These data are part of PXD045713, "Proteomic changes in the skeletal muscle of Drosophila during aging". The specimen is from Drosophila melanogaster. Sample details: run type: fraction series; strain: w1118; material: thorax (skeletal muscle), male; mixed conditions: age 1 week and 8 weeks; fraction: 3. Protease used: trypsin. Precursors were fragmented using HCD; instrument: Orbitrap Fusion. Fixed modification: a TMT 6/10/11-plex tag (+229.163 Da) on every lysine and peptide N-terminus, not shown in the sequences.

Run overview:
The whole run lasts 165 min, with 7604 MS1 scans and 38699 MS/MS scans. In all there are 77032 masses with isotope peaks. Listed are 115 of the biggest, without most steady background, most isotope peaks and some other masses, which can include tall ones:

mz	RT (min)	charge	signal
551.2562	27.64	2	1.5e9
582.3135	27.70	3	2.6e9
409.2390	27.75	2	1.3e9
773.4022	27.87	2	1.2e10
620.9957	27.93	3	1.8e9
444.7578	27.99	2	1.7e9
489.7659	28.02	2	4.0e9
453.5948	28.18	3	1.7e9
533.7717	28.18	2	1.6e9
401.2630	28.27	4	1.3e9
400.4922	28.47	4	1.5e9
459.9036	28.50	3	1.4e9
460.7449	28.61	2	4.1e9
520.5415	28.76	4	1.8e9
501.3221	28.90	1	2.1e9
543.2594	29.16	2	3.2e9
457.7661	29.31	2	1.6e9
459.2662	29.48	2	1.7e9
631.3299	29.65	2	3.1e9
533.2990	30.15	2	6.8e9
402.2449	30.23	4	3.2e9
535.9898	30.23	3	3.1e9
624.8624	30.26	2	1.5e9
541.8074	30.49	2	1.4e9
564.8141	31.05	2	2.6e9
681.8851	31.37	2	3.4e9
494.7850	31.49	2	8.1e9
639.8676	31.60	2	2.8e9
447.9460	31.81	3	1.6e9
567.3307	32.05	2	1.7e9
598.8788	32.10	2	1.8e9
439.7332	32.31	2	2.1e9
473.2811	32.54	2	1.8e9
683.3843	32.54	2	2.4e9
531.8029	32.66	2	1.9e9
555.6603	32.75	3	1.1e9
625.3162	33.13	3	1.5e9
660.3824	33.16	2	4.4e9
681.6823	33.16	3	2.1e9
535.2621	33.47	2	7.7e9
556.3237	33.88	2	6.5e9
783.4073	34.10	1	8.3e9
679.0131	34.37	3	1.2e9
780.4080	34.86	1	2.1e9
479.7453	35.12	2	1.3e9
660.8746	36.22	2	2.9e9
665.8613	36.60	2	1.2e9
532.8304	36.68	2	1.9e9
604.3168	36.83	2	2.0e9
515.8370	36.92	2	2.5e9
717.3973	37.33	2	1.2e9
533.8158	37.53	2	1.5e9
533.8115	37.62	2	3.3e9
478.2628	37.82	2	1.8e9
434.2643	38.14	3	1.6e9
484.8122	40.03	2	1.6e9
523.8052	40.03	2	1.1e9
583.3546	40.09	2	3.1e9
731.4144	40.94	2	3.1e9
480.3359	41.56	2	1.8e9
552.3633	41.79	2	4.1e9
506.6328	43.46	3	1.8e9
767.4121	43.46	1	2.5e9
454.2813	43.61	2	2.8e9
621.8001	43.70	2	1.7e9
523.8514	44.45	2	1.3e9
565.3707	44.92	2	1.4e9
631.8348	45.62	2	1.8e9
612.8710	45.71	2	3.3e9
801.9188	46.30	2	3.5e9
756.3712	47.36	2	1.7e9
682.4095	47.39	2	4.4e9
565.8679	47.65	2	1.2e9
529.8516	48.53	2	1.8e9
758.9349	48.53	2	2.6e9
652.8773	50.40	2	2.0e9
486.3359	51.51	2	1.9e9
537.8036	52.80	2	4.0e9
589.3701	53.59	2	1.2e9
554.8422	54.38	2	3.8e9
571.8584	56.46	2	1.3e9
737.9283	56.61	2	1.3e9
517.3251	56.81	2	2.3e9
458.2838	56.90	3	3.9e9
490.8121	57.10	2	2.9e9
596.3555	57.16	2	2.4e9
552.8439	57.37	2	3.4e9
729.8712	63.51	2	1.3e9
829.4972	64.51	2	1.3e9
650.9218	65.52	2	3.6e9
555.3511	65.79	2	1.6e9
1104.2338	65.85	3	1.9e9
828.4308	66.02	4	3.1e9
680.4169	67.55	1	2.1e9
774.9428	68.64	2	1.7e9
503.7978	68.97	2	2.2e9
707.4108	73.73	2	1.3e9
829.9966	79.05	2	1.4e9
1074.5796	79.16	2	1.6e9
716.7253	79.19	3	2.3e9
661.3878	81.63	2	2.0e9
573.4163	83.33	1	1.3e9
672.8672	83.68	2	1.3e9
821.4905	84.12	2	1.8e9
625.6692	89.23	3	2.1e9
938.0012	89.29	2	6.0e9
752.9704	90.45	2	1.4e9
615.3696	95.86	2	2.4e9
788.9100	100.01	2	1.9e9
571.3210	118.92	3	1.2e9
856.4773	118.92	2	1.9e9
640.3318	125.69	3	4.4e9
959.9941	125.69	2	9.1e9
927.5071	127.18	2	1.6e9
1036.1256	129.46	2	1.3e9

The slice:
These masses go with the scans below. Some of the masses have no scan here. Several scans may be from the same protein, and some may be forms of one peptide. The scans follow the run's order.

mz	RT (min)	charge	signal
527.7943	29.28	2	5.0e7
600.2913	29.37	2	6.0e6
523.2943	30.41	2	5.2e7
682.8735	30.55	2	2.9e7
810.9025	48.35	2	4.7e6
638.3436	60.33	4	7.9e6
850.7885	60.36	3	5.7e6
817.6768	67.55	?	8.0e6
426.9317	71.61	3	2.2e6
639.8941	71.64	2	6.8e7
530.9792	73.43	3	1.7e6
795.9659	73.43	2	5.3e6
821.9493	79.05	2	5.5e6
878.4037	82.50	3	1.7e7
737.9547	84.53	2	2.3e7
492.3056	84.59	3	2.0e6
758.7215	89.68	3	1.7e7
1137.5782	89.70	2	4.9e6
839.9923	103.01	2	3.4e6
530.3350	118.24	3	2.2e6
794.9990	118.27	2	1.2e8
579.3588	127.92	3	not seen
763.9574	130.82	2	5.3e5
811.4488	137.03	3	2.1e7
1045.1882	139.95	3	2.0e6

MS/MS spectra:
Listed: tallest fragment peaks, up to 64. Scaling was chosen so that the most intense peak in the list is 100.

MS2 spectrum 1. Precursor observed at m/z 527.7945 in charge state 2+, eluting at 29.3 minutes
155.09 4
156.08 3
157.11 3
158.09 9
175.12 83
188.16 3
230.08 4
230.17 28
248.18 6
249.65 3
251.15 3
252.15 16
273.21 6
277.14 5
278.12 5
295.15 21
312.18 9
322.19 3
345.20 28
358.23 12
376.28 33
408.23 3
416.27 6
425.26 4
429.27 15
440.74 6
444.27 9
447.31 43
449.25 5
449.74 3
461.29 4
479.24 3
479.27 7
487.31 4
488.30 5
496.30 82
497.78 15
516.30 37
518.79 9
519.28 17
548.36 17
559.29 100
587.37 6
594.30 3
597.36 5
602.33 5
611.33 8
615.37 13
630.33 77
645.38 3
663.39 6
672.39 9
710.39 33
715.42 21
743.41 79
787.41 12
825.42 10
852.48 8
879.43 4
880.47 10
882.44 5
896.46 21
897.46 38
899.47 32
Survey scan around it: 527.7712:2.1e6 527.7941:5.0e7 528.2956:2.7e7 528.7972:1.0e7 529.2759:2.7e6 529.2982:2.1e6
Ion assignments: 175.12: y1 +R; 312.18: y2 +H; 425.26: y3 +L; 496.30: y4 +A; 611.33: y5 +D; 710.39: y6 +V; 345.20: b1 +D; 444.27: b2 +V; 559.29: b3 +D; 630.33: b4 +A; 743.41: b5 +L; 880.47: b6 +H; 440.74: b6^2; 157.11: y1-18; 158.09: y1-17; 295.15: y2-17; 408.23: y3-17; 479.27: y4-17; 594.30: y5-17; 416.27: a2; 602.33: a4; 715.42: a5; 852.48: a6; 518.79: parent-18^2; 519.28: parent-17^2; 251.15: internal-LH; 322.19: internal-ALH; 230.17: whole tag
Rank 1: DVDALHR
Certainty: 0.99
Protein: Hydroxymethylglutaryl-CoA synthase (Hmgs, Q7K4Q9)

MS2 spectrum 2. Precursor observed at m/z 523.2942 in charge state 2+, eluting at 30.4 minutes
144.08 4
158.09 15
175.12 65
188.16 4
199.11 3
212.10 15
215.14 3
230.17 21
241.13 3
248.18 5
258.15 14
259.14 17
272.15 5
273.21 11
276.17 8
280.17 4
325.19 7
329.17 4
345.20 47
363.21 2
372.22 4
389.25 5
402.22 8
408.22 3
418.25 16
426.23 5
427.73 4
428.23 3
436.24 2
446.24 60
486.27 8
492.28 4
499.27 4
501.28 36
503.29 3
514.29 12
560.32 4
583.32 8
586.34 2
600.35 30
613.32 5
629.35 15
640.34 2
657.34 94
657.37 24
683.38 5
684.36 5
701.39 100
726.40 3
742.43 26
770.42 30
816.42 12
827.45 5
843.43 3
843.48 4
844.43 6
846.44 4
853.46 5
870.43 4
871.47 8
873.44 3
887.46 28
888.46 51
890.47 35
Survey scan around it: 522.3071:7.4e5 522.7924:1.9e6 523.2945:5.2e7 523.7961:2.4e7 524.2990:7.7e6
Ion assignments: 175.12: y1 +R; 276.17: y2 +T; 389.25: y3 +L; 503.29: y4 +N; 600.35: y5 +P; 701.39: y6 +T; 345.20: b1 +D; 446.24: b2 +T; 657.34: b4 +PN; 770.42: b5 +L; 871.47: b6 +T; 158.09: y1-17; 258.15: y2-18; 259.14: y2-17; 372.22: y3-17; 486.27: y4-17; 583.32: y5-17; 683.38: y6-18; 684.36: y6-17; 428.23: b2-18; 853.46: b6-18; 418.25: a2; 629.35: a4; 742.43: a5; 843.48: a6; 514.29: parent-18^2; 199.11: internal-TP; 212.10: internal-PN; 215.14: internal-LT; 325.19: internal-PNL; 426.23: internal-TPNL; 230.17: whole tag
Rank 1: DTPNLTR
Certainty: 0.99
Protein: Phosphoribosylformylglycinamidine synthase (Pfas, P35421)

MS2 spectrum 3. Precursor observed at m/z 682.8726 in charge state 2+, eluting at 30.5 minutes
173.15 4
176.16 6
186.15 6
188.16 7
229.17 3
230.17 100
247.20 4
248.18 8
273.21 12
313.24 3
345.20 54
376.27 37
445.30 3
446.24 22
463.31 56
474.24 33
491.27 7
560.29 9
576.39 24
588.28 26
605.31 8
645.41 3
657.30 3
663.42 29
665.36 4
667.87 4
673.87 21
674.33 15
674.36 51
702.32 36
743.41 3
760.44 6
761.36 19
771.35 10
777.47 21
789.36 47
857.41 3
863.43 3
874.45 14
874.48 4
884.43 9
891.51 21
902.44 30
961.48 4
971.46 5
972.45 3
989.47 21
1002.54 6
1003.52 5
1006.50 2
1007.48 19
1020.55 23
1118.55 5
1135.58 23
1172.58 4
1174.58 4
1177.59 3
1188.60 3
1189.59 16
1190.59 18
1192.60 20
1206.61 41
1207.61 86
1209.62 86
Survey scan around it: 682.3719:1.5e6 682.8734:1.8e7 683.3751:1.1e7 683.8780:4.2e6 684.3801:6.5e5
Ion assignments: 376.27: y1 +K; 463.31: y2 +S; 576.39: y3 +L; 663.42: y4 +S; 777.47: y5 +N; 891.51: y6 +N; 1020.55: y7 +E; 345.20: b1 +D; 474.24: b2 +E; 588.28: b3 +N; 702.32: b4 +N; 789.36: b5 +S; 902.44: b6 +L; 989.47: b7 +S; 445.30: y2-18; 645.41: y4-18; 760.44: y5-17; 874.48: y6-17; 1002.54: y7-18; 1003.52: y7-17; 771.35: b5-18; 884.43: b6-18; 971.46: b7-18; 972.45: b7-17; 446.24: a2; 560.29: a3; 674.33: a4; 761.36: a5; 874.45: a6; 961.48: a7; 673.87: parent-18^2; 674.36: parent-17^2; 230.17: whole tag
Rank 1: DENNSLSK
Certainty: 0.99
Protein: Protein tyrosine phosphatase 36E, isoform A (Ptp36E, Q9VJ95)

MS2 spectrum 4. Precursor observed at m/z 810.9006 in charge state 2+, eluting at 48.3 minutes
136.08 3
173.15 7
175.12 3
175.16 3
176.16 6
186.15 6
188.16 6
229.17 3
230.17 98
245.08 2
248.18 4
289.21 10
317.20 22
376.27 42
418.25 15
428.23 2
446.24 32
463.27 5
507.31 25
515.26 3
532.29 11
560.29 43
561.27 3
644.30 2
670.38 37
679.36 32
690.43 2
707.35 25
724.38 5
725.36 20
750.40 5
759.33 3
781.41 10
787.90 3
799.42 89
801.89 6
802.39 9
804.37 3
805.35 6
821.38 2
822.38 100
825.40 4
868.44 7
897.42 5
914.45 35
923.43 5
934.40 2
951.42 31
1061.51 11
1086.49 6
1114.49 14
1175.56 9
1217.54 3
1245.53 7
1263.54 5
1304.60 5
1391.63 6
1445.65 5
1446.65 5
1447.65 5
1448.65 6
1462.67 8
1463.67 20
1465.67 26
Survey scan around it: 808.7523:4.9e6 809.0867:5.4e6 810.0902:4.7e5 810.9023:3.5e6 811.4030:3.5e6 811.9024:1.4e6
Ion assignments: 376.27: y1 +K; 507.31: y2 +M; 670.38: y3 +Y; 799.42: y4 +E; 914.45: y5 +D; 1061.51: y6 +F; 1175.56: y7 +N; 1304.60: y8 +E; 317.20: b1 +S; 446.24: b2 +E; 560.29: b3 +N; 707.35: b4 +F; 822.38: b5 +D; 951.42: b6 +E; 1114.49: b7 +Y; 1245.53: b8 +M; 781.41: y4-18; 897.42: y5-17; 428.23: b2-18; 804.37: b5-18; 805.35: b5-17; 934.40: b6-17; 289.21: a1; 418.25: a2; 532.29: a3; 679.36: a4; 923.43: a6; 1086.49: a7; 1217.54: a8; 801.89: parent-18^2; 802.39: parent-17^2; 245.08: internal-DE; 136.08: imm. Y; 230.17: whole tag
Rank 1: SENFDEYMK
Certainty: 0.99
Protein: Fatty acid-binding protein, muscle (fabp, Q8INK3)

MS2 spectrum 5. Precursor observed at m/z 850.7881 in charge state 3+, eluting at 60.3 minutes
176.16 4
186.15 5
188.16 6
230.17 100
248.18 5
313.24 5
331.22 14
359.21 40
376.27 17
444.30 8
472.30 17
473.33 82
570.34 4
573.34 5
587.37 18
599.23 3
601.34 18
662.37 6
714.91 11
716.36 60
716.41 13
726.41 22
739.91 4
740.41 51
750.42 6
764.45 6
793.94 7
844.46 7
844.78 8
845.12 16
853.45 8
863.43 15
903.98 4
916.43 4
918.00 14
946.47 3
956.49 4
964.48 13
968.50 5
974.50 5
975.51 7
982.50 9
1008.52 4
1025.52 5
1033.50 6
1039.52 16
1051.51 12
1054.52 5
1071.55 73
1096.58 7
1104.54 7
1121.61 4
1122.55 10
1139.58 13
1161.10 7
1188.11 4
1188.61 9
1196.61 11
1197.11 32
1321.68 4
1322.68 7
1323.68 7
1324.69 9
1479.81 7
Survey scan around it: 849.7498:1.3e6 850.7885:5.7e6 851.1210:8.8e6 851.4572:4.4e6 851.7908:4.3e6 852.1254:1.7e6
Ion assignments: 376.27: y1 +K; 473.33: y2 +P; 587.37: y3 +N; 716.41: y4 +E; 974.50: y6 +EE; 1071.55: y7 +P; 714.91: y8^2 +K; 750.42: y9^2 +A; 793.94: y10^2 +S; 844.46: y11^2 +T; 918.00: y12^2 +F; 975.51: y13^2 +D; 1096.58: y15^2 +IE; 359.21: b1 +E; 472.30: b2 +I; 601.34: b3 +E; 716.36: b4 +D; 863.43: b5 +F; 964.48: b6 +T; 1051.51: b7 +S; 1122.55: b8 +A; 1479.81: b9 +K; 740.41: b9^2; 853.45: b11^2 +PE; 982.50: b13^2 +EE; 1039.52: b14^2 +N; 570.34: y3-17; 956.49: y6-18; 1054.52: y7-17; 946.47: b6-18; 1033.50: b7-18; 1104.54: b8-18; 331.22: a1; 444.30: a2; 573.34: a3; 844.78: parent-18^3; 845.12: parent-17^3; 599.23: internal-PEEEN; 230.17: whole tag
Rank 1: EIEDFTSAKPEEENPK
Certainty: 0.99
Protein: TBC1 domain family member 30 (blobby, A0A0B4LH08)

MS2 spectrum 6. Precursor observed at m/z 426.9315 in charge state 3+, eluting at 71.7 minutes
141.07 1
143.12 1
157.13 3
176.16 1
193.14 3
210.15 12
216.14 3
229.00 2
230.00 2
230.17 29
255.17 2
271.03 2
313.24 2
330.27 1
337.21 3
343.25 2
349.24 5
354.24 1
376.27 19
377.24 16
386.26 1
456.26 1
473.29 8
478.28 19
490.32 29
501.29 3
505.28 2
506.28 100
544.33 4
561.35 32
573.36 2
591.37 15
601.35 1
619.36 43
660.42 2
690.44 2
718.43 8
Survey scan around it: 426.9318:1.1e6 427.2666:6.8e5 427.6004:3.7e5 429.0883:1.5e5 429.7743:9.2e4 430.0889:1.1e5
Ion assignments: 376.27: y1 +K; 490.32: y2 +N; 561.35: y3 +A; 660.42: y4 +V; 377.24: b1 +F; 506.28: b2 +E; 619.36: b3 +I; 718.43: b4 +V; 473.29: y2-17; 544.33: y3-17; 601.35: b3-18; 349.24: a1; 478.28: a2; 591.37: a3; 690.44: a4; 230.17: whole tag
Rank 1: FEIVANK
Certainty: 0.98
Protein: RH49330p (Sccpdh2, Q9VG81)

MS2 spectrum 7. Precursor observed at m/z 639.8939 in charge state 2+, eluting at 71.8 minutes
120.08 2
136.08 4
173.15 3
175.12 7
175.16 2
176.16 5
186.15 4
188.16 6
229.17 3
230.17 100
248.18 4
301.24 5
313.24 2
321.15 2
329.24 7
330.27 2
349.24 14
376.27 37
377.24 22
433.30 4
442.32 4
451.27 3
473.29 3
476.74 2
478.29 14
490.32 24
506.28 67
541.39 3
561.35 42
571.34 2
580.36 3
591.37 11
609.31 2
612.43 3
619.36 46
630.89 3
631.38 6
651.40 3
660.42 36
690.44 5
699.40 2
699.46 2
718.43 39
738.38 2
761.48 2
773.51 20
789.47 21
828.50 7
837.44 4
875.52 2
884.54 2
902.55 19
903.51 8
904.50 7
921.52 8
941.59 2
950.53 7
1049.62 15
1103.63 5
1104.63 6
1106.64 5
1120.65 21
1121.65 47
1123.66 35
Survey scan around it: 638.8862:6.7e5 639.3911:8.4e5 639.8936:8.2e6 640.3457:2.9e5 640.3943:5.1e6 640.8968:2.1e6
The same neutral mass as scan 6, in a different charge state and at about the same time. Shared peaks include scan 6's b1, b2, b3, b4, y1, y2, y3 and y4.
Ion assignments: 376.27: y1 +K; 490.32: y2 +N; 561.35: y3 +A; 660.42: y4 +V; 773.51: y5 +I; 902.55: y6 +E; 377.24: b1 +F; 506.28: b2 +E; 619.36: b3 +I; 718.43: b4 +V; 789.47: b5 +A; 903.51: b6 +N; 473.29: y2-17; 884.54: y6-18; 349.24: a1; 478.29: a2; 591.37: a3; 690.44: a4; 761.48: a5; 875.52: a6; 630.89: parent-18^2; 631.38: parent-17^2; 120.08: imm. F; 230.17: whole tag
Rank 1: FEIVANK
Certainty: 0.98
Protein: RH49330p (Sccpdh2, Q9VG81)

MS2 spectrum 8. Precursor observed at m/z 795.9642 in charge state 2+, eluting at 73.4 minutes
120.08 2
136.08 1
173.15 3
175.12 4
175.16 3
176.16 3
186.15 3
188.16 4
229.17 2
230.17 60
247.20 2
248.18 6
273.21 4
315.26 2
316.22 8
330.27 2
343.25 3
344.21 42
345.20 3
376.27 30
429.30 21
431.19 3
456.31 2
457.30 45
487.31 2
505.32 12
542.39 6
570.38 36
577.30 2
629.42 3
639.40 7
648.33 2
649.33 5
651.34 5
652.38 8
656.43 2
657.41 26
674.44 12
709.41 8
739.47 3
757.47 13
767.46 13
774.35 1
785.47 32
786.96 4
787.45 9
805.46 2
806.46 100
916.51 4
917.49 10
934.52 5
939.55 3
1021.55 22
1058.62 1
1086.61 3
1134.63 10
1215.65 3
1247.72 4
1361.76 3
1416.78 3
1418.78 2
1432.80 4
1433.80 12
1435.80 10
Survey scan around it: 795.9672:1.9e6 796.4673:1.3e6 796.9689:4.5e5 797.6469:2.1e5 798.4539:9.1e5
Ion assignments: 376.27: y1 +K; 505.32: y2 +E; 652.38: y3 +F; 709.41: y4 +G; 806.46: y5 +P; 934.52: y6 +Q; 1021.55: y7 +S; 1134.63: y8 +L; 1247.72: y9 +L; 344.21: b1 +N; 457.30: b2 +L; 570.38: b3 +L; 657.41: b4 +S; 785.47: b5 +Q; 939.55: b7 +PG; 1086.61: b8 +F; 1215.65: b9 +E; 487.31: y2-18; 916.51: y6-18; 917.49: y6-17; 639.40: b4-18; 767.46: b5-18; 316.22: a1; 429.30: a2; 542.39: a3; 629.42: a4; 757.47: a5; 1058.62: a8; 786.96: parent-18^2; 787.45: parent-17^2; 431.19: internal-PGFE; 120.08: imm. F; 230.17: whole tag
Rank 1: NLLSQPGFEK
Certainty: 0.99
Protein: FI16689p1 (CG6602-RA, H0RNJ7)

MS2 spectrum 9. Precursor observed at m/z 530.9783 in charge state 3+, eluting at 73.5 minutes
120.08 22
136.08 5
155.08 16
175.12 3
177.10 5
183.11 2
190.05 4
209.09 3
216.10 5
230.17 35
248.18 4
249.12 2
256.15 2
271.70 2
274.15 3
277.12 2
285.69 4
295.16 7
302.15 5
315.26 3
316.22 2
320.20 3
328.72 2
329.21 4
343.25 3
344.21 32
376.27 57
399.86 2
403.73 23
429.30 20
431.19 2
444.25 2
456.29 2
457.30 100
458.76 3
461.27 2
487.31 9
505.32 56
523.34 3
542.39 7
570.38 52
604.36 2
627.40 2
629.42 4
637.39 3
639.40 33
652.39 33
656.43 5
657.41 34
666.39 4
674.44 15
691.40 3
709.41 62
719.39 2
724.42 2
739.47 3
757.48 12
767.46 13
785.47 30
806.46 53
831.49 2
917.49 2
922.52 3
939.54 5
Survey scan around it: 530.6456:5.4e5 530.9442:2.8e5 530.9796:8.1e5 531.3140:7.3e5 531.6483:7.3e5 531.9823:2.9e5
The same neutral mass as scan 8, at another charge and at about the same time. Shared peaks include scan 8's b4, b5, b7, y1, y2, y3, y4 and y5.
Ion assignments: 376.27: y1 +K; 505.32: y2 +E; 652.39: y3 +F; 709.41: y4 +G; 806.46: y5 +P; 403.73: y5^2; 344.21: b1 +N; 457.30: b2 +L; 570.38: b3 +L; 657.41: b4 +S; 785.47: b5 +Q; 939.54: b7 +PG; 487.31: y2-18; 691.40: y4-18; 917.49: y6-17; 458.76: y6-18^2; 639.40: b4-18; 767.46: b5-18; 922.52: b7-17; 316.22: a1; 429.30: a2; 542.39: a3; 629.42: a4; 757.48: a5; 155.08: internal-PG; 216.10: internal-SQ; 249.12: internal-FE-28; 277.12: internal-FE; 302.15: internal-PGF; 431.19: internal-PGFE; 120.08: imm. F; 230.17: whole tag
Rank 1: NLLSQPGFEK
Certainty: 0.99
Protein: FI16689p1 (CG6602-RA, H0RNJ7)

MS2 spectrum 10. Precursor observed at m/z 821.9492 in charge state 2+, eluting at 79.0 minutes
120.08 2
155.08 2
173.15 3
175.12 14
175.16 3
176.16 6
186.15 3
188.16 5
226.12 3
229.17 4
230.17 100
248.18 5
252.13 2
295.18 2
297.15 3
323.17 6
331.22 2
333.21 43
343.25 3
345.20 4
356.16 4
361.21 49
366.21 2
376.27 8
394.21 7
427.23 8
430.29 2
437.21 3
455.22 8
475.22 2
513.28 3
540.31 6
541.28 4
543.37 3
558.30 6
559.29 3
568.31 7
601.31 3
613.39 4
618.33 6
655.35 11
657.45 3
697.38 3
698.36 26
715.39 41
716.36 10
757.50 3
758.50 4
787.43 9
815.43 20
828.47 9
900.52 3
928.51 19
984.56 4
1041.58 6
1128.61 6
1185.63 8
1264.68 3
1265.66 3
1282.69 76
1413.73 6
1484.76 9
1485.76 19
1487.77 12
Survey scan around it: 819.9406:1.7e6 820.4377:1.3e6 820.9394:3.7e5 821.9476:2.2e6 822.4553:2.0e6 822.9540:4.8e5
Ion assignments: 175.12: y1 +R; 618.33: y6; 715.39: y7 +P; 828.47: y8 +L; 984.56: y10 +GV; 1041.58: y11 +G; 1128.61: y12 +S; 1185.63: y13 +G; 1282.69: y14 +P; 361.21: b1 +M; 716.36: b6; 815.43: b7 +V; 928.51: b8 +L; 601.31: y6-17; 1264.68: y14-18; 1265.66: y14-17; 333.21: a1; 787.43: a7; 900.52: a8; 155.08: internal-PG; 226.12: internal-PGA; 252.13: internal-PPG; 297.15: internal-PGAA; 323.17: internal-PPGA; 356.16: internal-PGSGG; 394.21: internal-PPGAA; 455.22: internal-PGSGGV; 541.28: internal-PPGAAF; 120.08: imm. F; 230.17: whole tag
Rank 1: MPGSGGVLPPGAAFR
Certainty: 0.99
Protein: RH49330p (Sccpdh2, Q9VG81)

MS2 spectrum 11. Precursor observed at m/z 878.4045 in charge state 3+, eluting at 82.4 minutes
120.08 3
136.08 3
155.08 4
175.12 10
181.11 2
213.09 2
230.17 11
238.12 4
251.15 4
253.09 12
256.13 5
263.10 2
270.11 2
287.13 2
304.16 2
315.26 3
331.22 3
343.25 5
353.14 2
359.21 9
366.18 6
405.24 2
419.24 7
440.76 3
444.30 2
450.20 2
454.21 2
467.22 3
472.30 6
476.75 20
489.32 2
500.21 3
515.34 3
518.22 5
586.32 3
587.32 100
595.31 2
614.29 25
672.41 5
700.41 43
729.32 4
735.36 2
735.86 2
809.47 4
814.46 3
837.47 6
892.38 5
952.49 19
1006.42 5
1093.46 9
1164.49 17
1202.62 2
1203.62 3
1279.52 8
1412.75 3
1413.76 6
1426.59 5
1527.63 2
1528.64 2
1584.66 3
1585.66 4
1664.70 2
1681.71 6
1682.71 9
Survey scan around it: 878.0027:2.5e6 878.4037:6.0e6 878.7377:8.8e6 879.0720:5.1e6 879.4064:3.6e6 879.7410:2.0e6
Ion assignments: 175.12: y1 +R; 304.16: y2 +E; 467.22: y3 +Y; 614.29: y4 +F; 729.32: y5 +D; 892.38: y6 +Y; 1006.42: y7 +N; 1093.46: y8 +S; 1164.49: y9 +A; 1279.52: y10 +D; 1426.59: y11 +F; 1527.63: y12 +T; 1584.66: y13 +G; 1681.71: y14 +P; 359.21: b1 +E; 472.30: b2 +L; 587.32: b3 +D; 700.41: b4 +I; 837.47: b5 +H; 419.24: b5^2; 952.49: b6 +D; 476.75: b6^2; 735.36: b11^2; 287.13: y2-17; 450.20: y3-17; 1664.70: y14-17; 595.31: b9-18^2; 331.22: a1; 444.30: a2; 672.41: a4; 809.47: a5; 155.08: internal-PG; 213.09: internal-DP; 238.12: internal-PGT-18; 251.15: internal-IH; 253.09: internal-HD; 256.13: internal-PGT; 263.10: internal-FD; 270.11: internal-DPG; 366.18: internal-DIH; 518.22: internal-PGTFD; 120.08: imm. F; 136.08: imm. Y; 230.17: whole tag; 735.86: b11^2 13C; 1528.64: y12 13C; 1585.66: y13 13C; 1682.71: y14 13C
Rank 1: ELDIHDPGTFDASNYDFYER
Certainty: 0.99
Protein: No-mechanoreceptor potential A long isoform (nompA, Q9BMD5)

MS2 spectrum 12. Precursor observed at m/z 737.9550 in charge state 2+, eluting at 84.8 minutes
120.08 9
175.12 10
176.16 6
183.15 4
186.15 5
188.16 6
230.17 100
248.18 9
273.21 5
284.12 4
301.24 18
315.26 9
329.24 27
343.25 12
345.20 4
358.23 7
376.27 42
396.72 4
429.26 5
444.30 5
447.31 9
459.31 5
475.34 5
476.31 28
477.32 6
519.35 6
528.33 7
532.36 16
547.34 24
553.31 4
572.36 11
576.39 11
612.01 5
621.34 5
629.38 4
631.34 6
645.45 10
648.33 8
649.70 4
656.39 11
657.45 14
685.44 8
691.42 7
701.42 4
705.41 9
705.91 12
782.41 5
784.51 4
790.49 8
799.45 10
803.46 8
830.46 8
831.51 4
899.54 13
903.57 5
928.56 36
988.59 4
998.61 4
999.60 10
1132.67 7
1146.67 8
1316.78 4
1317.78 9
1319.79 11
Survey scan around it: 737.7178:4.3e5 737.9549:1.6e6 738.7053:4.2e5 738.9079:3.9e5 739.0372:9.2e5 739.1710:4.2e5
Ion assignments: 376.27: y1 +K; 475.34: y2 +V; 532.36: y3 +G; 645.45: y4 +I; 831.51: y6 +GE; 928.56: y7 +P; 999.60: y8 +A; 1146.67: y9 +F; 329.24: b1 +V; 476.31: b2 +F; 547.34: b3 +A; 701.42: b5 +PG; 830.46: b6 +E; 301.24: a1; 519.35: a3; 284.12: internal-PGE; 120.08: imm. F; 230.17: whole tag
Rank 1: VFAPGEIGVK
Certainty: 0.99
Protein: Elongator complex protein 6 (Elp6, Q9VFW4)

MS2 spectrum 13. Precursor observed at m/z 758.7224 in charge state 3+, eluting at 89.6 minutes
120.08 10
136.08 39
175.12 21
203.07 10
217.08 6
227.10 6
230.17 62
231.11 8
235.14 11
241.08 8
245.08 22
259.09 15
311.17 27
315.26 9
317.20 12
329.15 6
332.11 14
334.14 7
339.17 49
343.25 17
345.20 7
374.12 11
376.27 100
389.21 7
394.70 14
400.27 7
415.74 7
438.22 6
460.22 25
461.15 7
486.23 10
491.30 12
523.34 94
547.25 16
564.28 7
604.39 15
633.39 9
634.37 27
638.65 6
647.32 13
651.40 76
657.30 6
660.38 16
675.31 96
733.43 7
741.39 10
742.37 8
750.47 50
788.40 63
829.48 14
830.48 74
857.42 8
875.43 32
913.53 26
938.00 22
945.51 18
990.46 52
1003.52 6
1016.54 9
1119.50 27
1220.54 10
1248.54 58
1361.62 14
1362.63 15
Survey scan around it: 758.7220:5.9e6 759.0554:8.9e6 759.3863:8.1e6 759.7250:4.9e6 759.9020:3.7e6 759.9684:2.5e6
Ion assignments: 376.27: y1 +K; 523.34: y2 +F; 651.40: y3 +Q; 750.47: y4 +V; 913.53: y5 +Y; 345.20: b1 +D; 460.22: b2 +D; 547.25: b3 +S; 675.31: b4 +Q; 788.40: b5 +L; 875.43: b6 +S; 990.46: b7 +D; 1119.50: b8 +E; 1248.54: b9 +E; 1361.62: b10 +L; 633.39: y3-18; 634.37: y3-17; 657.30: b4-18; 857.42: b6-18; 317.20: a1; 647.32: a4; 1220.54: a9; 203.07: internal-DS; 217.08: internal-DE-28; 241.08: internal-EE-18; 245.08: internal-DE; 259.09: internal-EE; 332.11: internal-SDE; 374.12: internal-DEE; 461.15: internal-SDEE; 120.08: imm. F; 136.08: imm. Y; 230.17: whole tag; 1362.63: b10 13C
Rank 1: DDSQLSDEELYVQFK
Certainty: 0.99
Protein: LD43650p (Mtch, Q9V3Y4)

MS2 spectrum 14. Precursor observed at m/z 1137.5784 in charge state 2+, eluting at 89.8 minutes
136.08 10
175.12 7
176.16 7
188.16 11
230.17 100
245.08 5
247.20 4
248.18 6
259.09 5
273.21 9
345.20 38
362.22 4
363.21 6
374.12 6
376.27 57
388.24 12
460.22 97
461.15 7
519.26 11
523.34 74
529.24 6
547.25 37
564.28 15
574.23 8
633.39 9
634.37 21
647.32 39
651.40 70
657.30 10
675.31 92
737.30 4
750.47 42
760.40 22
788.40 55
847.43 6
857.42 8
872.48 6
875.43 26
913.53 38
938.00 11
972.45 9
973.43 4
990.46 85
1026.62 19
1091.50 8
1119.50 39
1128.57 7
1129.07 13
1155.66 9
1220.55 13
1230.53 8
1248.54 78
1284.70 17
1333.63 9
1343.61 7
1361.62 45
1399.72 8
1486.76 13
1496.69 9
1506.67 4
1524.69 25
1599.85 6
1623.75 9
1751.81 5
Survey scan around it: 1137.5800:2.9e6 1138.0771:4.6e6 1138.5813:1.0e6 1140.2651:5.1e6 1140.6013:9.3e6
Same neutral mass as scan 13, at another charge and at about the same time. Recurring here: that scan's b8, b9, b10, y1, y2, y3, y4 and y5.
Ion assignments: 376.27: y1 +K; 523.34: y2 +F; 651.40: y3 +Q; 750.47: y4 +V; 913.53: y5 +Y; 1026.62: y6 +L; 1155.66: y7 +E; 1284.70: y8 +E; 1399.72: y9 +D; 1486.76: y10 +S; 1599.85: y11 +L; 345.20: b1 +D; 460.22: b2 +D; 547.25: b3 +S; 675.31: b4 +Q; 788.40: b5 +L; 875.43: b6 +S; 990.46: b7 +D; 1119.50: b8 +E; 1248.54: b9 +E; 1361.62: b10 +L; 1524.69: b11 +Y; 1623.75: b12 +V; 1751.81: b13 +Q; 633.39: y3-18; 634.37: y3-17; 529.24: b3-18; 657.30: b4-18; 857.42: b6-18; 972.45: b7-18; 973.43: b7-17; 1230.53: b9-18; 1343.61: b10-18; 1506.67: b11-18; 519.26: a3; 647.32: a4; 760.40: a5; 847.43: a6; 1091.50: a8; 1220.55: a9; 1333.63: a10; 1496.69: a11; 1128.57: parent-18^2; 1129.07: parent-17^2; 245.08: internal-DE; 259.09: internal-EE; 374.12: internal-DEE; 461.15: internal-SDEE; 136.08: imm. Y; 230.17: whole tag
Rank 1: DDSQLSDEELYVQFK
Certainty: 0.99
Protein: LD43650p (Mtch, Q9V3Y4)

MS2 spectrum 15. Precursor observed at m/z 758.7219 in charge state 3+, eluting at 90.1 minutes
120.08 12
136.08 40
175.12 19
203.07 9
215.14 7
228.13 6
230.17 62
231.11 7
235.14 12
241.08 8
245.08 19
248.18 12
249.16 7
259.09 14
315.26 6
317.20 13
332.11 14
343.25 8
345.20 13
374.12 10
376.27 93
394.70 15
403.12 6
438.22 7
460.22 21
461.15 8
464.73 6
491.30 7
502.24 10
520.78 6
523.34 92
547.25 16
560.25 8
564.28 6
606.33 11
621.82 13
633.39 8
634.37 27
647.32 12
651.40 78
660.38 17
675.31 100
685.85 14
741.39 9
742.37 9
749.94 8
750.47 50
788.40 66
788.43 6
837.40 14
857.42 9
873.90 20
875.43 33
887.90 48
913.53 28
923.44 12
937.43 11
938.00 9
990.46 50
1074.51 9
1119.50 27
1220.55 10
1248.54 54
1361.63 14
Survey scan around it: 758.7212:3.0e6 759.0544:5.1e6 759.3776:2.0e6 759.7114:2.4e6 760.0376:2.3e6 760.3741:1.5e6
Same precursor as scan 13. Recurring here: scan 13's b8, b9, b10, y1, y2, y3, y4 and y5.
Ion assignments: 376.27: y1 +K; 523.34: y2 +F; 651.40: y3 +Q; 750.47: y4 +V; 913.53: y5 +Y; 345.20: b1 +D; 460.22: b2 +D; 547.25: b3 +S; 675.31: b4 +Q; 788.40: b5 +L; 875.43: b6 +S; 990.46: b7 +D; 1119.50: b8 +E; 1248.54: b9 +E; 1361.63: b10 +L; 633.39: y3-18; 634.37: y3-17; 857.42: b6-18; 317.20: a1; 647.32: a4; 1220.55: a9; 203.07: internal-DS; 228.13: internal-VQ; 241.08: internal-EE-18; 245.08: internal-DE; 259.09: internal-EE; 332.11: internal-SDE; 374.12: internal-DEE; 461.15: internal-SDEE; 120.08: imm. F; 136.08: imm. Y; 230.17: whole tag
Rank 1: DDSQLSDEELYVQFK
Certainty: 0.99
Protein: LD43650p (Mtch, Q9V3Y4)

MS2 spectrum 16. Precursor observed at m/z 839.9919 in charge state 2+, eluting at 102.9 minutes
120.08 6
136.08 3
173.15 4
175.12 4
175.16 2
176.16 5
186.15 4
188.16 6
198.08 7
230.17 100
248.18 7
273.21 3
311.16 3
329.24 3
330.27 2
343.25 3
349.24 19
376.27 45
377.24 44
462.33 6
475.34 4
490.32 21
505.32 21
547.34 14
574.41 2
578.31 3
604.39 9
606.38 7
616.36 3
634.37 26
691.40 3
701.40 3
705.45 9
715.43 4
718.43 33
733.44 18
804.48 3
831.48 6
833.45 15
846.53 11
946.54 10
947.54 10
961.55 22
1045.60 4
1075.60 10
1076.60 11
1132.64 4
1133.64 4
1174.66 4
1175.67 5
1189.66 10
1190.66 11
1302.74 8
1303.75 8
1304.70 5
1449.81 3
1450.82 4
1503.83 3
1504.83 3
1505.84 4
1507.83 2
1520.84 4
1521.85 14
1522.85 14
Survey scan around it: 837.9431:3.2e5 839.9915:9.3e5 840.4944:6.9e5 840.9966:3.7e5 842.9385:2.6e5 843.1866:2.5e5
Ion assignments: 376.27: y1 +K; 505.32: y2 +E; 604.39: y3 +V; 718.43: y4 +N; 833.45: y5 +D; 946.54: y6 +I; 1045.60: y7 +V; 1132.64: y8 +S; 1189.66: y9 +G; 1302.74: y10 +L; 377.24: b1 +F; 490.32: b2 +L; 547.34: b3 +G; 634.37: b4 +S; 733.44: b5 +V; 846.53: b6 +I; 961.55: b7 +D; 1075.60: b8 +N; 1174.66: b9 +V; 701.40: y4-17; 616.36: b4-18; 715.43: b5-18; 349.24: a1; 462.33: a2; 606.38: a4; 705.45: a5; 120.08: imm. F; 230.17: whole tag; 947.54: y6 13C; 1076.60: b8 13C; 1133.64: y8 13C; 1175.67: b9 13C; 1190.66: y9 13C; 1303.75: y10 13C
Rank 1: FLGSVIDNVEK
Certainty: 0.99
Protein: Nucleoporin Nup188 (Nup188, A0A0B4K859)

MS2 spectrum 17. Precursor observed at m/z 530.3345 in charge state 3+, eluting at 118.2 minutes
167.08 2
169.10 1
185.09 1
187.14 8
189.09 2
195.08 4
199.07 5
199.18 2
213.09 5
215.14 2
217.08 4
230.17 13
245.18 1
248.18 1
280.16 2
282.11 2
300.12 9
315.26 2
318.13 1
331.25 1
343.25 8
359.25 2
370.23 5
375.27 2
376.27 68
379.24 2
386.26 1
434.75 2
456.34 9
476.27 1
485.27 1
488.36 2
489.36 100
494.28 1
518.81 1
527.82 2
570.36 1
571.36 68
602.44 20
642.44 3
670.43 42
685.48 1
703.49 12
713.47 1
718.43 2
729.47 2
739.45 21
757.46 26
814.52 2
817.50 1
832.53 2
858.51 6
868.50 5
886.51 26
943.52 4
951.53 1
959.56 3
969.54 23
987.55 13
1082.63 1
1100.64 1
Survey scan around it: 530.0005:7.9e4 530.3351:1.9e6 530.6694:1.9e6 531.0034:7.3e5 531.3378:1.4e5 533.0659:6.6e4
Ion assignments: 376.27: y1 +K; 489.36: y2 +L; 245.18: y2^2; 602.44: y3 +L; 703.49: y4 +T; 832.53: y5 +E; 343.25: b1 +L; 456.34: b2 +L; 571.36: b3 +D; 670.43: b4 +V; 757.46: b5 +S; 886.51: b6 +E; 987.55: b7 +T; 1100.64: b8 +L; 359.25: y1-17; 685.48: y4-18; 814.52: y5-18; 739.45: b5-18; 868.50: b6-18; 969.54: b7-18; 1082.63: b8-18; 315.26: a1; 642.44: a4; 729.47: a5; 858.51: a6; 959.56: a7; 187.14: internal-TL-28; 189.09: internal-SE-28; 199.07: internal-SE-18; 215.14: internal-TL; 217.08: internal-SE; 300.12: internal-SET-18; 318.13: internal-SET; 230.17: whole tag
Rank 1: LLDVSETLLK
Certainty: 0.99
Protein: GH17623p (CG3364, Q7K332)

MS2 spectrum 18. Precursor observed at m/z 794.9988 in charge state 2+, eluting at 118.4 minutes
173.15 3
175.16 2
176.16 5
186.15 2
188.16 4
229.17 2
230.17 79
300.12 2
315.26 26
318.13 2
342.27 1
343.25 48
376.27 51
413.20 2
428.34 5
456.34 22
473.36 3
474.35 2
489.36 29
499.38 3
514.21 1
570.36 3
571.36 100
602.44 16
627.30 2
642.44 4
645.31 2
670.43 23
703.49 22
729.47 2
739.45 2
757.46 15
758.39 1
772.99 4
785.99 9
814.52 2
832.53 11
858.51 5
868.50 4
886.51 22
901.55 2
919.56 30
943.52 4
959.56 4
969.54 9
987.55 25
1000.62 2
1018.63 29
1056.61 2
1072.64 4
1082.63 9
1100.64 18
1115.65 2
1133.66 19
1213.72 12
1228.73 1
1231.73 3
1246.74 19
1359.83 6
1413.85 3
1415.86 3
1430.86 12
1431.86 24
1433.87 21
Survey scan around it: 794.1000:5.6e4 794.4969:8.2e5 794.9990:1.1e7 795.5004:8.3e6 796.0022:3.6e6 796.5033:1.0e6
The same neutral mass as scan 17, at another charge and at about the same time. Shared peaks include scan 17's b6, b7, b8, y1, y2, y3, y4 and y5.
Ion assignments: 376.27: y1 +K; 489.36: y2 +L; 602.44: y3 +L; 703.49: y4 +T; 832.53: y5 +E; 919.56: y6 +S; 1018.63: y7 +V; 1133.66: y8 +D; 1246.74: y9 +L; 343.25: b1 +L; 456.34: b2 +L; 571.36: b3 +D; 670.43: b4 +V; 757.46: b5 +S; 886.51: b6 +E; 987.55: b7 +T; 1100.64: b8 +L; 1213.72: b9 +L; 814.52: y5-18; 901.55: y6-18; 1000.62: y7-18; 1115.65: y8-18; 1228.73: y9-18; 739.45: b5-18; 868.50: b6-18; 969.54: b7-18; 1082.63: b8-18; 315.26: a1; 428.34: a2; 642.44: a4; 729.47: a5; 858.51: a6; 959.56: a7; 1072.64: a8; 785.99: parent-18^2; 300.12: internal-SET-18; 318.13: internal-SET; 230.17: whole tag
Rank 1: LLDVSETLLK
Certainty: 0.99
Protein: GH17623p (CG3364, Q7K332)

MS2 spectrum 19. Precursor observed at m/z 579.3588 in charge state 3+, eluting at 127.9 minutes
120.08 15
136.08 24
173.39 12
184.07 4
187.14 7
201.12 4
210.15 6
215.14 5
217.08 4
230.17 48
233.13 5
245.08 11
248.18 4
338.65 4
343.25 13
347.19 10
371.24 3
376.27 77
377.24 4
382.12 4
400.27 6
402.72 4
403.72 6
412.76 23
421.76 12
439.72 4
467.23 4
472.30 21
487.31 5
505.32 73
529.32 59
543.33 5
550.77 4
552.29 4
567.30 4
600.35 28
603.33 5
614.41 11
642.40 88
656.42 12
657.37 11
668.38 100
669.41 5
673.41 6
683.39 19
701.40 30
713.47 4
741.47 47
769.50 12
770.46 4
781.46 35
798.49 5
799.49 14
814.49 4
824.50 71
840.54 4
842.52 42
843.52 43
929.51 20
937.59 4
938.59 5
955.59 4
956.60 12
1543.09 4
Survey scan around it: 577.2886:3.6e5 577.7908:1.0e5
Ion assignments: 376.27: y1 +K; 505.32: y2 +E; 668.38: y3 +Y; 781.46: y4 +I; 400.27: b2 +GI; 529.32: b3 +E; 642.40: b4 +L; 741.47: b5 +V; 842.52: b6 +T; 955.59: b7 +I; 487.31: y2-18; 824.50: b6-18; 937.59: b7-18; 614.41: a4; 713.47: a5; 187.14: internal-TI-28; 201.12: internal-VT; 215.14: internal-TI; 136.08: imm. Y; 230.17: whole tag; 843.52: b6 13C; 938.59: b7-18 13C
Rank 1: GIELVTIIYEK
Certainty: 0.98
Protein: Nucleoporin Nup188 (Nup188, A0A0B4K859)

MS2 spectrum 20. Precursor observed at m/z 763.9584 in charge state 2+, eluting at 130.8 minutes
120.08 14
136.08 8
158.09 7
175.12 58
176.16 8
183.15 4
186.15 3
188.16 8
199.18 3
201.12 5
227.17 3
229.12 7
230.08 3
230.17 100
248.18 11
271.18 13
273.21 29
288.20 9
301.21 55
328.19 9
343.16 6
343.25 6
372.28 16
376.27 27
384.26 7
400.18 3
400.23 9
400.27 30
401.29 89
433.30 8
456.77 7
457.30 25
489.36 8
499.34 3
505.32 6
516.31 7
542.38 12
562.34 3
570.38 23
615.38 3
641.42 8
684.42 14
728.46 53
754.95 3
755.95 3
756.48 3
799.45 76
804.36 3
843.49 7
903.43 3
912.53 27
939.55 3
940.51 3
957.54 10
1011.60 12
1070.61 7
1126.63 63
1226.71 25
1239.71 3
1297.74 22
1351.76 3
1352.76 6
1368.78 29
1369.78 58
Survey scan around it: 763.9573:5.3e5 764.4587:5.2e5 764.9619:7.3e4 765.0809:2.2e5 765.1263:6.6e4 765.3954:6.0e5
Ion assignments: 175.12: y1 +R; 288.20: y2 +L; 401.29: y3 +I; 516.31: y4 +D; 615.38: y5 +V; 728.46: y6 +L; 843.49: y7 +D; 957.54: y8 +N; 1070.61: y9 +L; 1226.71: y11 +VG; 301.21: b1 +A; 400.27: b2 +V; 457.30: b3 +G; 570.38: b4 +L; 684.42: b5 +N; 799.45: b6 +D; 912.53: b7 +L; 1011.60: b8 +V; 1126.63: b9 +D; 1239.71: b10 +I; 158.09: y1-17; 271.18: y2-17; 384.26: y3-17; 940.51: y8-17; 273.21: a1; 372.28: a2; 542.38: a4; 754.95: parent-18^2; 199.18: internal-IL-28; 201.12: internal-DL-28; 227.17: internal-IL; 229.12: internal-DL; 230.08: internal-ND; 328.19: internal-DLV; 343.16: internal-LND; 400.18: internal-GLND; 230.17: whole tag
Rank 1: AVGLNDLVDILR
Certainty: 0.99
Protein: LD31322p (Dmel\CG12301, Q9VUR2)

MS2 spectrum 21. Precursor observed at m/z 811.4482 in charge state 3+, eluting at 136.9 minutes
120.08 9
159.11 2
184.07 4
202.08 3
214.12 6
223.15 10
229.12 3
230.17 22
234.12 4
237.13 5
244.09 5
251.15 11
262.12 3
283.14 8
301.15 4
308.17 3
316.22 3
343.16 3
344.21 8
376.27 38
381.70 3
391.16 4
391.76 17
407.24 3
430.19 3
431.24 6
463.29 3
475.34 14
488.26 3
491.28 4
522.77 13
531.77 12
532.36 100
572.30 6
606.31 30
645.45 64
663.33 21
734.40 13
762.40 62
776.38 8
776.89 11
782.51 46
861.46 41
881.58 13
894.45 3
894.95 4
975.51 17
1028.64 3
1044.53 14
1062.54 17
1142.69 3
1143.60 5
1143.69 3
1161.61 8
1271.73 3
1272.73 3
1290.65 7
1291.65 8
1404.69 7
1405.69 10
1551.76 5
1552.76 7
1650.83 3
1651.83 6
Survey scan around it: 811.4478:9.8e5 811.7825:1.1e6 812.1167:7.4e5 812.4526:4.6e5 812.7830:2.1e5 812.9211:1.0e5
Ion assignments: 376.27: y1 +K; 475.34: y2 +V; 532.36: y3 +G; 645.45: y4 +L; 782.51: y5 +H; 391.76: y5^2; 881.58: y6 +V; 1028.64: y7 +F; 1142.69: y8 +N; 1271.73: y9 +E; 344.21: b1 +N; 491.28: b2 +F; 606.31: b3 +D; 663.33: b4 +G; 762.40: b5 +V; 861.46: b6 +V; 975.51: b7 +N; 1062.54: b8 +S; 1161.61: b9 +V; 1290.65: b10 +E; 1404.69: b11 +N; 1551.76: b12 +F; 1650.83: b13 +V; 894.45: b14^2 +H; 1044.53: b8-18; 1143.60: b9-18; 316.22: a1; 463.29: a2; 734.40: a5; 184.07: internal-NS-18; 202.08: internal-NS; 214.12: internal-VN; 223.15: internal-HL-28; 229.12: internal-VE; 234.12: internal-NF-28; 237.13: internal-VH; 244.09: internal-EN; 251.15: internal-HL; 262.12: internal-NF; 283.14: internal-VNS-18; 301.15: internal-VNS; 308.17: internal-HLG; 343.16: internal-VEN; 391.16: internal-ENF; 407.24: internal-VHLG; 430.19: internal-NSVE; 120.08: imm. F; 230.17: whole tag; 894.95: b14^2 13C; 1143.69: y8 13C; 1272.73: y9 13C; 1291.65: b10 13C; 1405.69: b11 13C; 1552.76: b12 13C
Rank 1: NFDGVVNSVENFVHLGVK
Certainty: 0.99
Protein: RH49330p (Sccpdh2, Q9VG81)

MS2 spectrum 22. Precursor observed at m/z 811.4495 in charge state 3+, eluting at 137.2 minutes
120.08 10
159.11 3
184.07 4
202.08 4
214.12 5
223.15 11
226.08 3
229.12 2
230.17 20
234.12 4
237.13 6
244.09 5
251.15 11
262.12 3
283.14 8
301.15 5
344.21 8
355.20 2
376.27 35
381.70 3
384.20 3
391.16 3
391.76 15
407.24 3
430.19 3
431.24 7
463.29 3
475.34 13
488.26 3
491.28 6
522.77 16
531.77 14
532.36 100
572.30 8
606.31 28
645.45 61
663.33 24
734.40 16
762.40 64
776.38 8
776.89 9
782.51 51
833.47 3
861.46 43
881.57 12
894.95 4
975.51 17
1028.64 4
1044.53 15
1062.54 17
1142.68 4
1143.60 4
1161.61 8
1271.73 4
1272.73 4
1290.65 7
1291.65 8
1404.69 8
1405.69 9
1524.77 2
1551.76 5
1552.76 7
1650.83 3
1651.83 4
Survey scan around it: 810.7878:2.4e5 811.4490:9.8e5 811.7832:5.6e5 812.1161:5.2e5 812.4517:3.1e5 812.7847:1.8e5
The same precursor as scan 21 and at about the same time. Recurring here: that scan's y3, y4, y5, y5^2, y6, y7, y8 and y9.
Ion assignments: 376.27: y1 +K; 475.34: y2 +V; 532.36: y3 +G; 645.45: y4 +L; 782.51: y5 +H; 391.76: y5^2; 881.57: y6 +V; 1028.64: y7 +F; 1142.68: y8 +N; 1271.73: y9 +E; 344.21: b1 +N; 491.28: b2 +F; 606.31: b3 +D; 663.33: b4 +G; 762.40: b5 +V; 861.46: b6 +V; 975.51: b7 +N; 1062.54: b8 +S; 1161.61: b9 +V; 1290.65: b10 +E; 1404.69: b11 +N; 1551.76: b12 +F; 1650.83: b13 +V; 1044.53: b8-18; 1143.60: b9-18; 463.29: a2; 734.40: a5; 833.47: a6; 184.07: internal-NS-18; 202.08: internal-NS; 214.12: internal-VN; 223.15: internal-HL-28; 226.08: internal-EN-18; 229.12: internal-VE; 234.12: internal-NF-28; 237.13: internal-VH; 244.09: internal-EN; 251.15: internal-HL; 262.12: internal-NF; 283.14: internal-VNS-18; 301.15: internal-VNS; 384.20: internal-FVH; 391.16: internal-ENF; 407.24: internal-VHLG; 430.19: internal-NSVE; 120.08: imm. F; 230.17: whole tag; 1272.73: y9 13C; 1291.65: b10 13C; 1405.69: b11 13C; 1552.76: b12 13C; 1651.83: b13 13C
Rank 1: NFDGVVNSVENFVHLGVK
Certainty: 0.99
Protein: RH49330p (Sccpdh2, Q9VG81)

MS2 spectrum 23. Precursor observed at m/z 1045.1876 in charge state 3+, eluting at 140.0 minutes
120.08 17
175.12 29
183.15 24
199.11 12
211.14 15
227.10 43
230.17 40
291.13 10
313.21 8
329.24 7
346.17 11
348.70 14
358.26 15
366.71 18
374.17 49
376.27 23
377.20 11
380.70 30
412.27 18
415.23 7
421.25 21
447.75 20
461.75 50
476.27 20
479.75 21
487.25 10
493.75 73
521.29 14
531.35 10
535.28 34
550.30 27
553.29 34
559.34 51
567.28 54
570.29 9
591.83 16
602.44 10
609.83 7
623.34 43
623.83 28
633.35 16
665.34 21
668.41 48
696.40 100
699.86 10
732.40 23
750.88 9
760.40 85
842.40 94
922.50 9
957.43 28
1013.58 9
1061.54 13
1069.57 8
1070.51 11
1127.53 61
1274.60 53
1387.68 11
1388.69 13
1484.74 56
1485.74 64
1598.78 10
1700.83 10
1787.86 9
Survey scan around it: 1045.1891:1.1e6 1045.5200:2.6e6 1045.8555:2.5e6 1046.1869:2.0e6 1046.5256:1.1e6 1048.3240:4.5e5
Ion assignments: 175.12: y1 +R; 421.25: y3 +FV; 550.30: y4 +E; 842.40: y6 +YE; 957.43: y7 +D; 1070.51: y8 +I; 1127.53: y9 +G; 1274.60: y10 +F; 1387.68: y11 +L; 1484.74: y12 +P; 1598.78: y13 +N; 377.20: b1 +M[+15.9949]; 476.27: b2 +V; 623.34: b3 +F; 760.40: b4 +H; 380.70: b4^2; 493.75: b6^2 +PE; 567.28: b7^2 +F; 623.83: b8^2 +L; 412.27: b2-64; 559.34: b3-64; 696.40: b4-64; 922.50: b6-64; 1069.57: b7-64; 665.34: b9-18^2; 732.40: a4; 183.15: internal-PL-28; 199.11: internal-PE-28; 211.14: internal-PL; 227.10: internal-PE; 374.17: internal-PEF; 415.23: internal-PLFG; 487.25: internal-PEFL; 120.08: imm. F; 230.17: whole tag; 1388.69: y11 13C; 1485.74: y12 13C
Rank 1: M[+15.9949]VFHPEFLTSTNPLFGIDYEEFVR
Certainty: 0.99
Protein: Glycogen [starch] synthase (Glys, Q9VFC8)

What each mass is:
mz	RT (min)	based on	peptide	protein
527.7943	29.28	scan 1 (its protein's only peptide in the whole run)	DVDALHR	Hmgs (rests on one peptide)
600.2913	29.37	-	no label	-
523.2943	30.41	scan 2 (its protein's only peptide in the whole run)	DTPNLTR	Pfas (rests on one peptide)
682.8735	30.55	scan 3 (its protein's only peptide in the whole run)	DENNSLSK	Ptp36E (rests on one peptide)
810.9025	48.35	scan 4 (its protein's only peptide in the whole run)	SENFDEYMK	fabp (rests on one peptide)
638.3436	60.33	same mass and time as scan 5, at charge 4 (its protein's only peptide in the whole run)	EIEDFTSAKPEEENPK	blobby (rests on one peptide)
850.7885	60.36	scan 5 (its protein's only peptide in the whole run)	EIEDFTSAKPEEENPK	blobby (rests on one peptide)
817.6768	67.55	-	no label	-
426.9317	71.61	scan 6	FEIVANK	Sccpdh2
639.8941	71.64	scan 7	FEIVANK	Sccpdh2
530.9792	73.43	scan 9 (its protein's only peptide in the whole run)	NLLSQPGFEK	FI16689p1 (H0RNJ7) (rests on one peptide)
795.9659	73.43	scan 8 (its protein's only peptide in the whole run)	NLLSQPGFEK	FI16689p1 (H0RNJ7) (rests on one peptide)
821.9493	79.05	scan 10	MPGSGGVLPPGAAFR	Sccpdh2
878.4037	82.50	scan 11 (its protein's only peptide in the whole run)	ELDIHDPGTFDASNYDFYER	nompA (rests on one peptide)
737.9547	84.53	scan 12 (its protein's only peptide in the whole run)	VFAPGEIGVK	Elp6 (rests on one peptide)
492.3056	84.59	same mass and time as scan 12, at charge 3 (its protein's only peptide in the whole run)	VFAPGEIGVK	Elp6 (rests on one peptide)
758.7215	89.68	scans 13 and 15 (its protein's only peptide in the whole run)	DDSQLSDEELYVQFK	Mtch (rests on one peptide)
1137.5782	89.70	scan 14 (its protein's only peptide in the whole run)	DDSQLSDEELYVQFK	Mtch (rests on one peptide)
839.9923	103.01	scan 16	FLGSVIDNVEK	Nup188
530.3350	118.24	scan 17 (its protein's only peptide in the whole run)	LLDVSETLLK	GH17623p (Q7K332) (rests on one peptide)
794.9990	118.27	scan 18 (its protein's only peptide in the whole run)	LLDVSETLLK	GH17623p (Q7K332) (rests on one peptide)
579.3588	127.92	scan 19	GIELVTIIYEK	Nup188
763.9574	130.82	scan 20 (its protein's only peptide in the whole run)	AVGLNDLVDILR	LD31322p (Q9VUR2) (rests on one peptide)
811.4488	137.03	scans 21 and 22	NFDGVVNSVENFVHLGVK	Sccpdh2
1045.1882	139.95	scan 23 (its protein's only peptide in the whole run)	M[+15.9949]VFHPEFLTSTNPLFGIDYEEFVR	Glys (rests on one peptide)

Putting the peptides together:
- Scans 6, 7, 10, 21 and 22: 3 peptides of RH49330p (Sccpdh2, Q9VG81). These scans cover residues 159-176, 394-408 and 425-431 of its 431 residues.
- Scans 16 and 19: 2 peptides of Nucleoporin Nup188 (Nup188, A0A0B4K859). These scans cover residues 663-673 and 1392-1402 of its 1866 residues.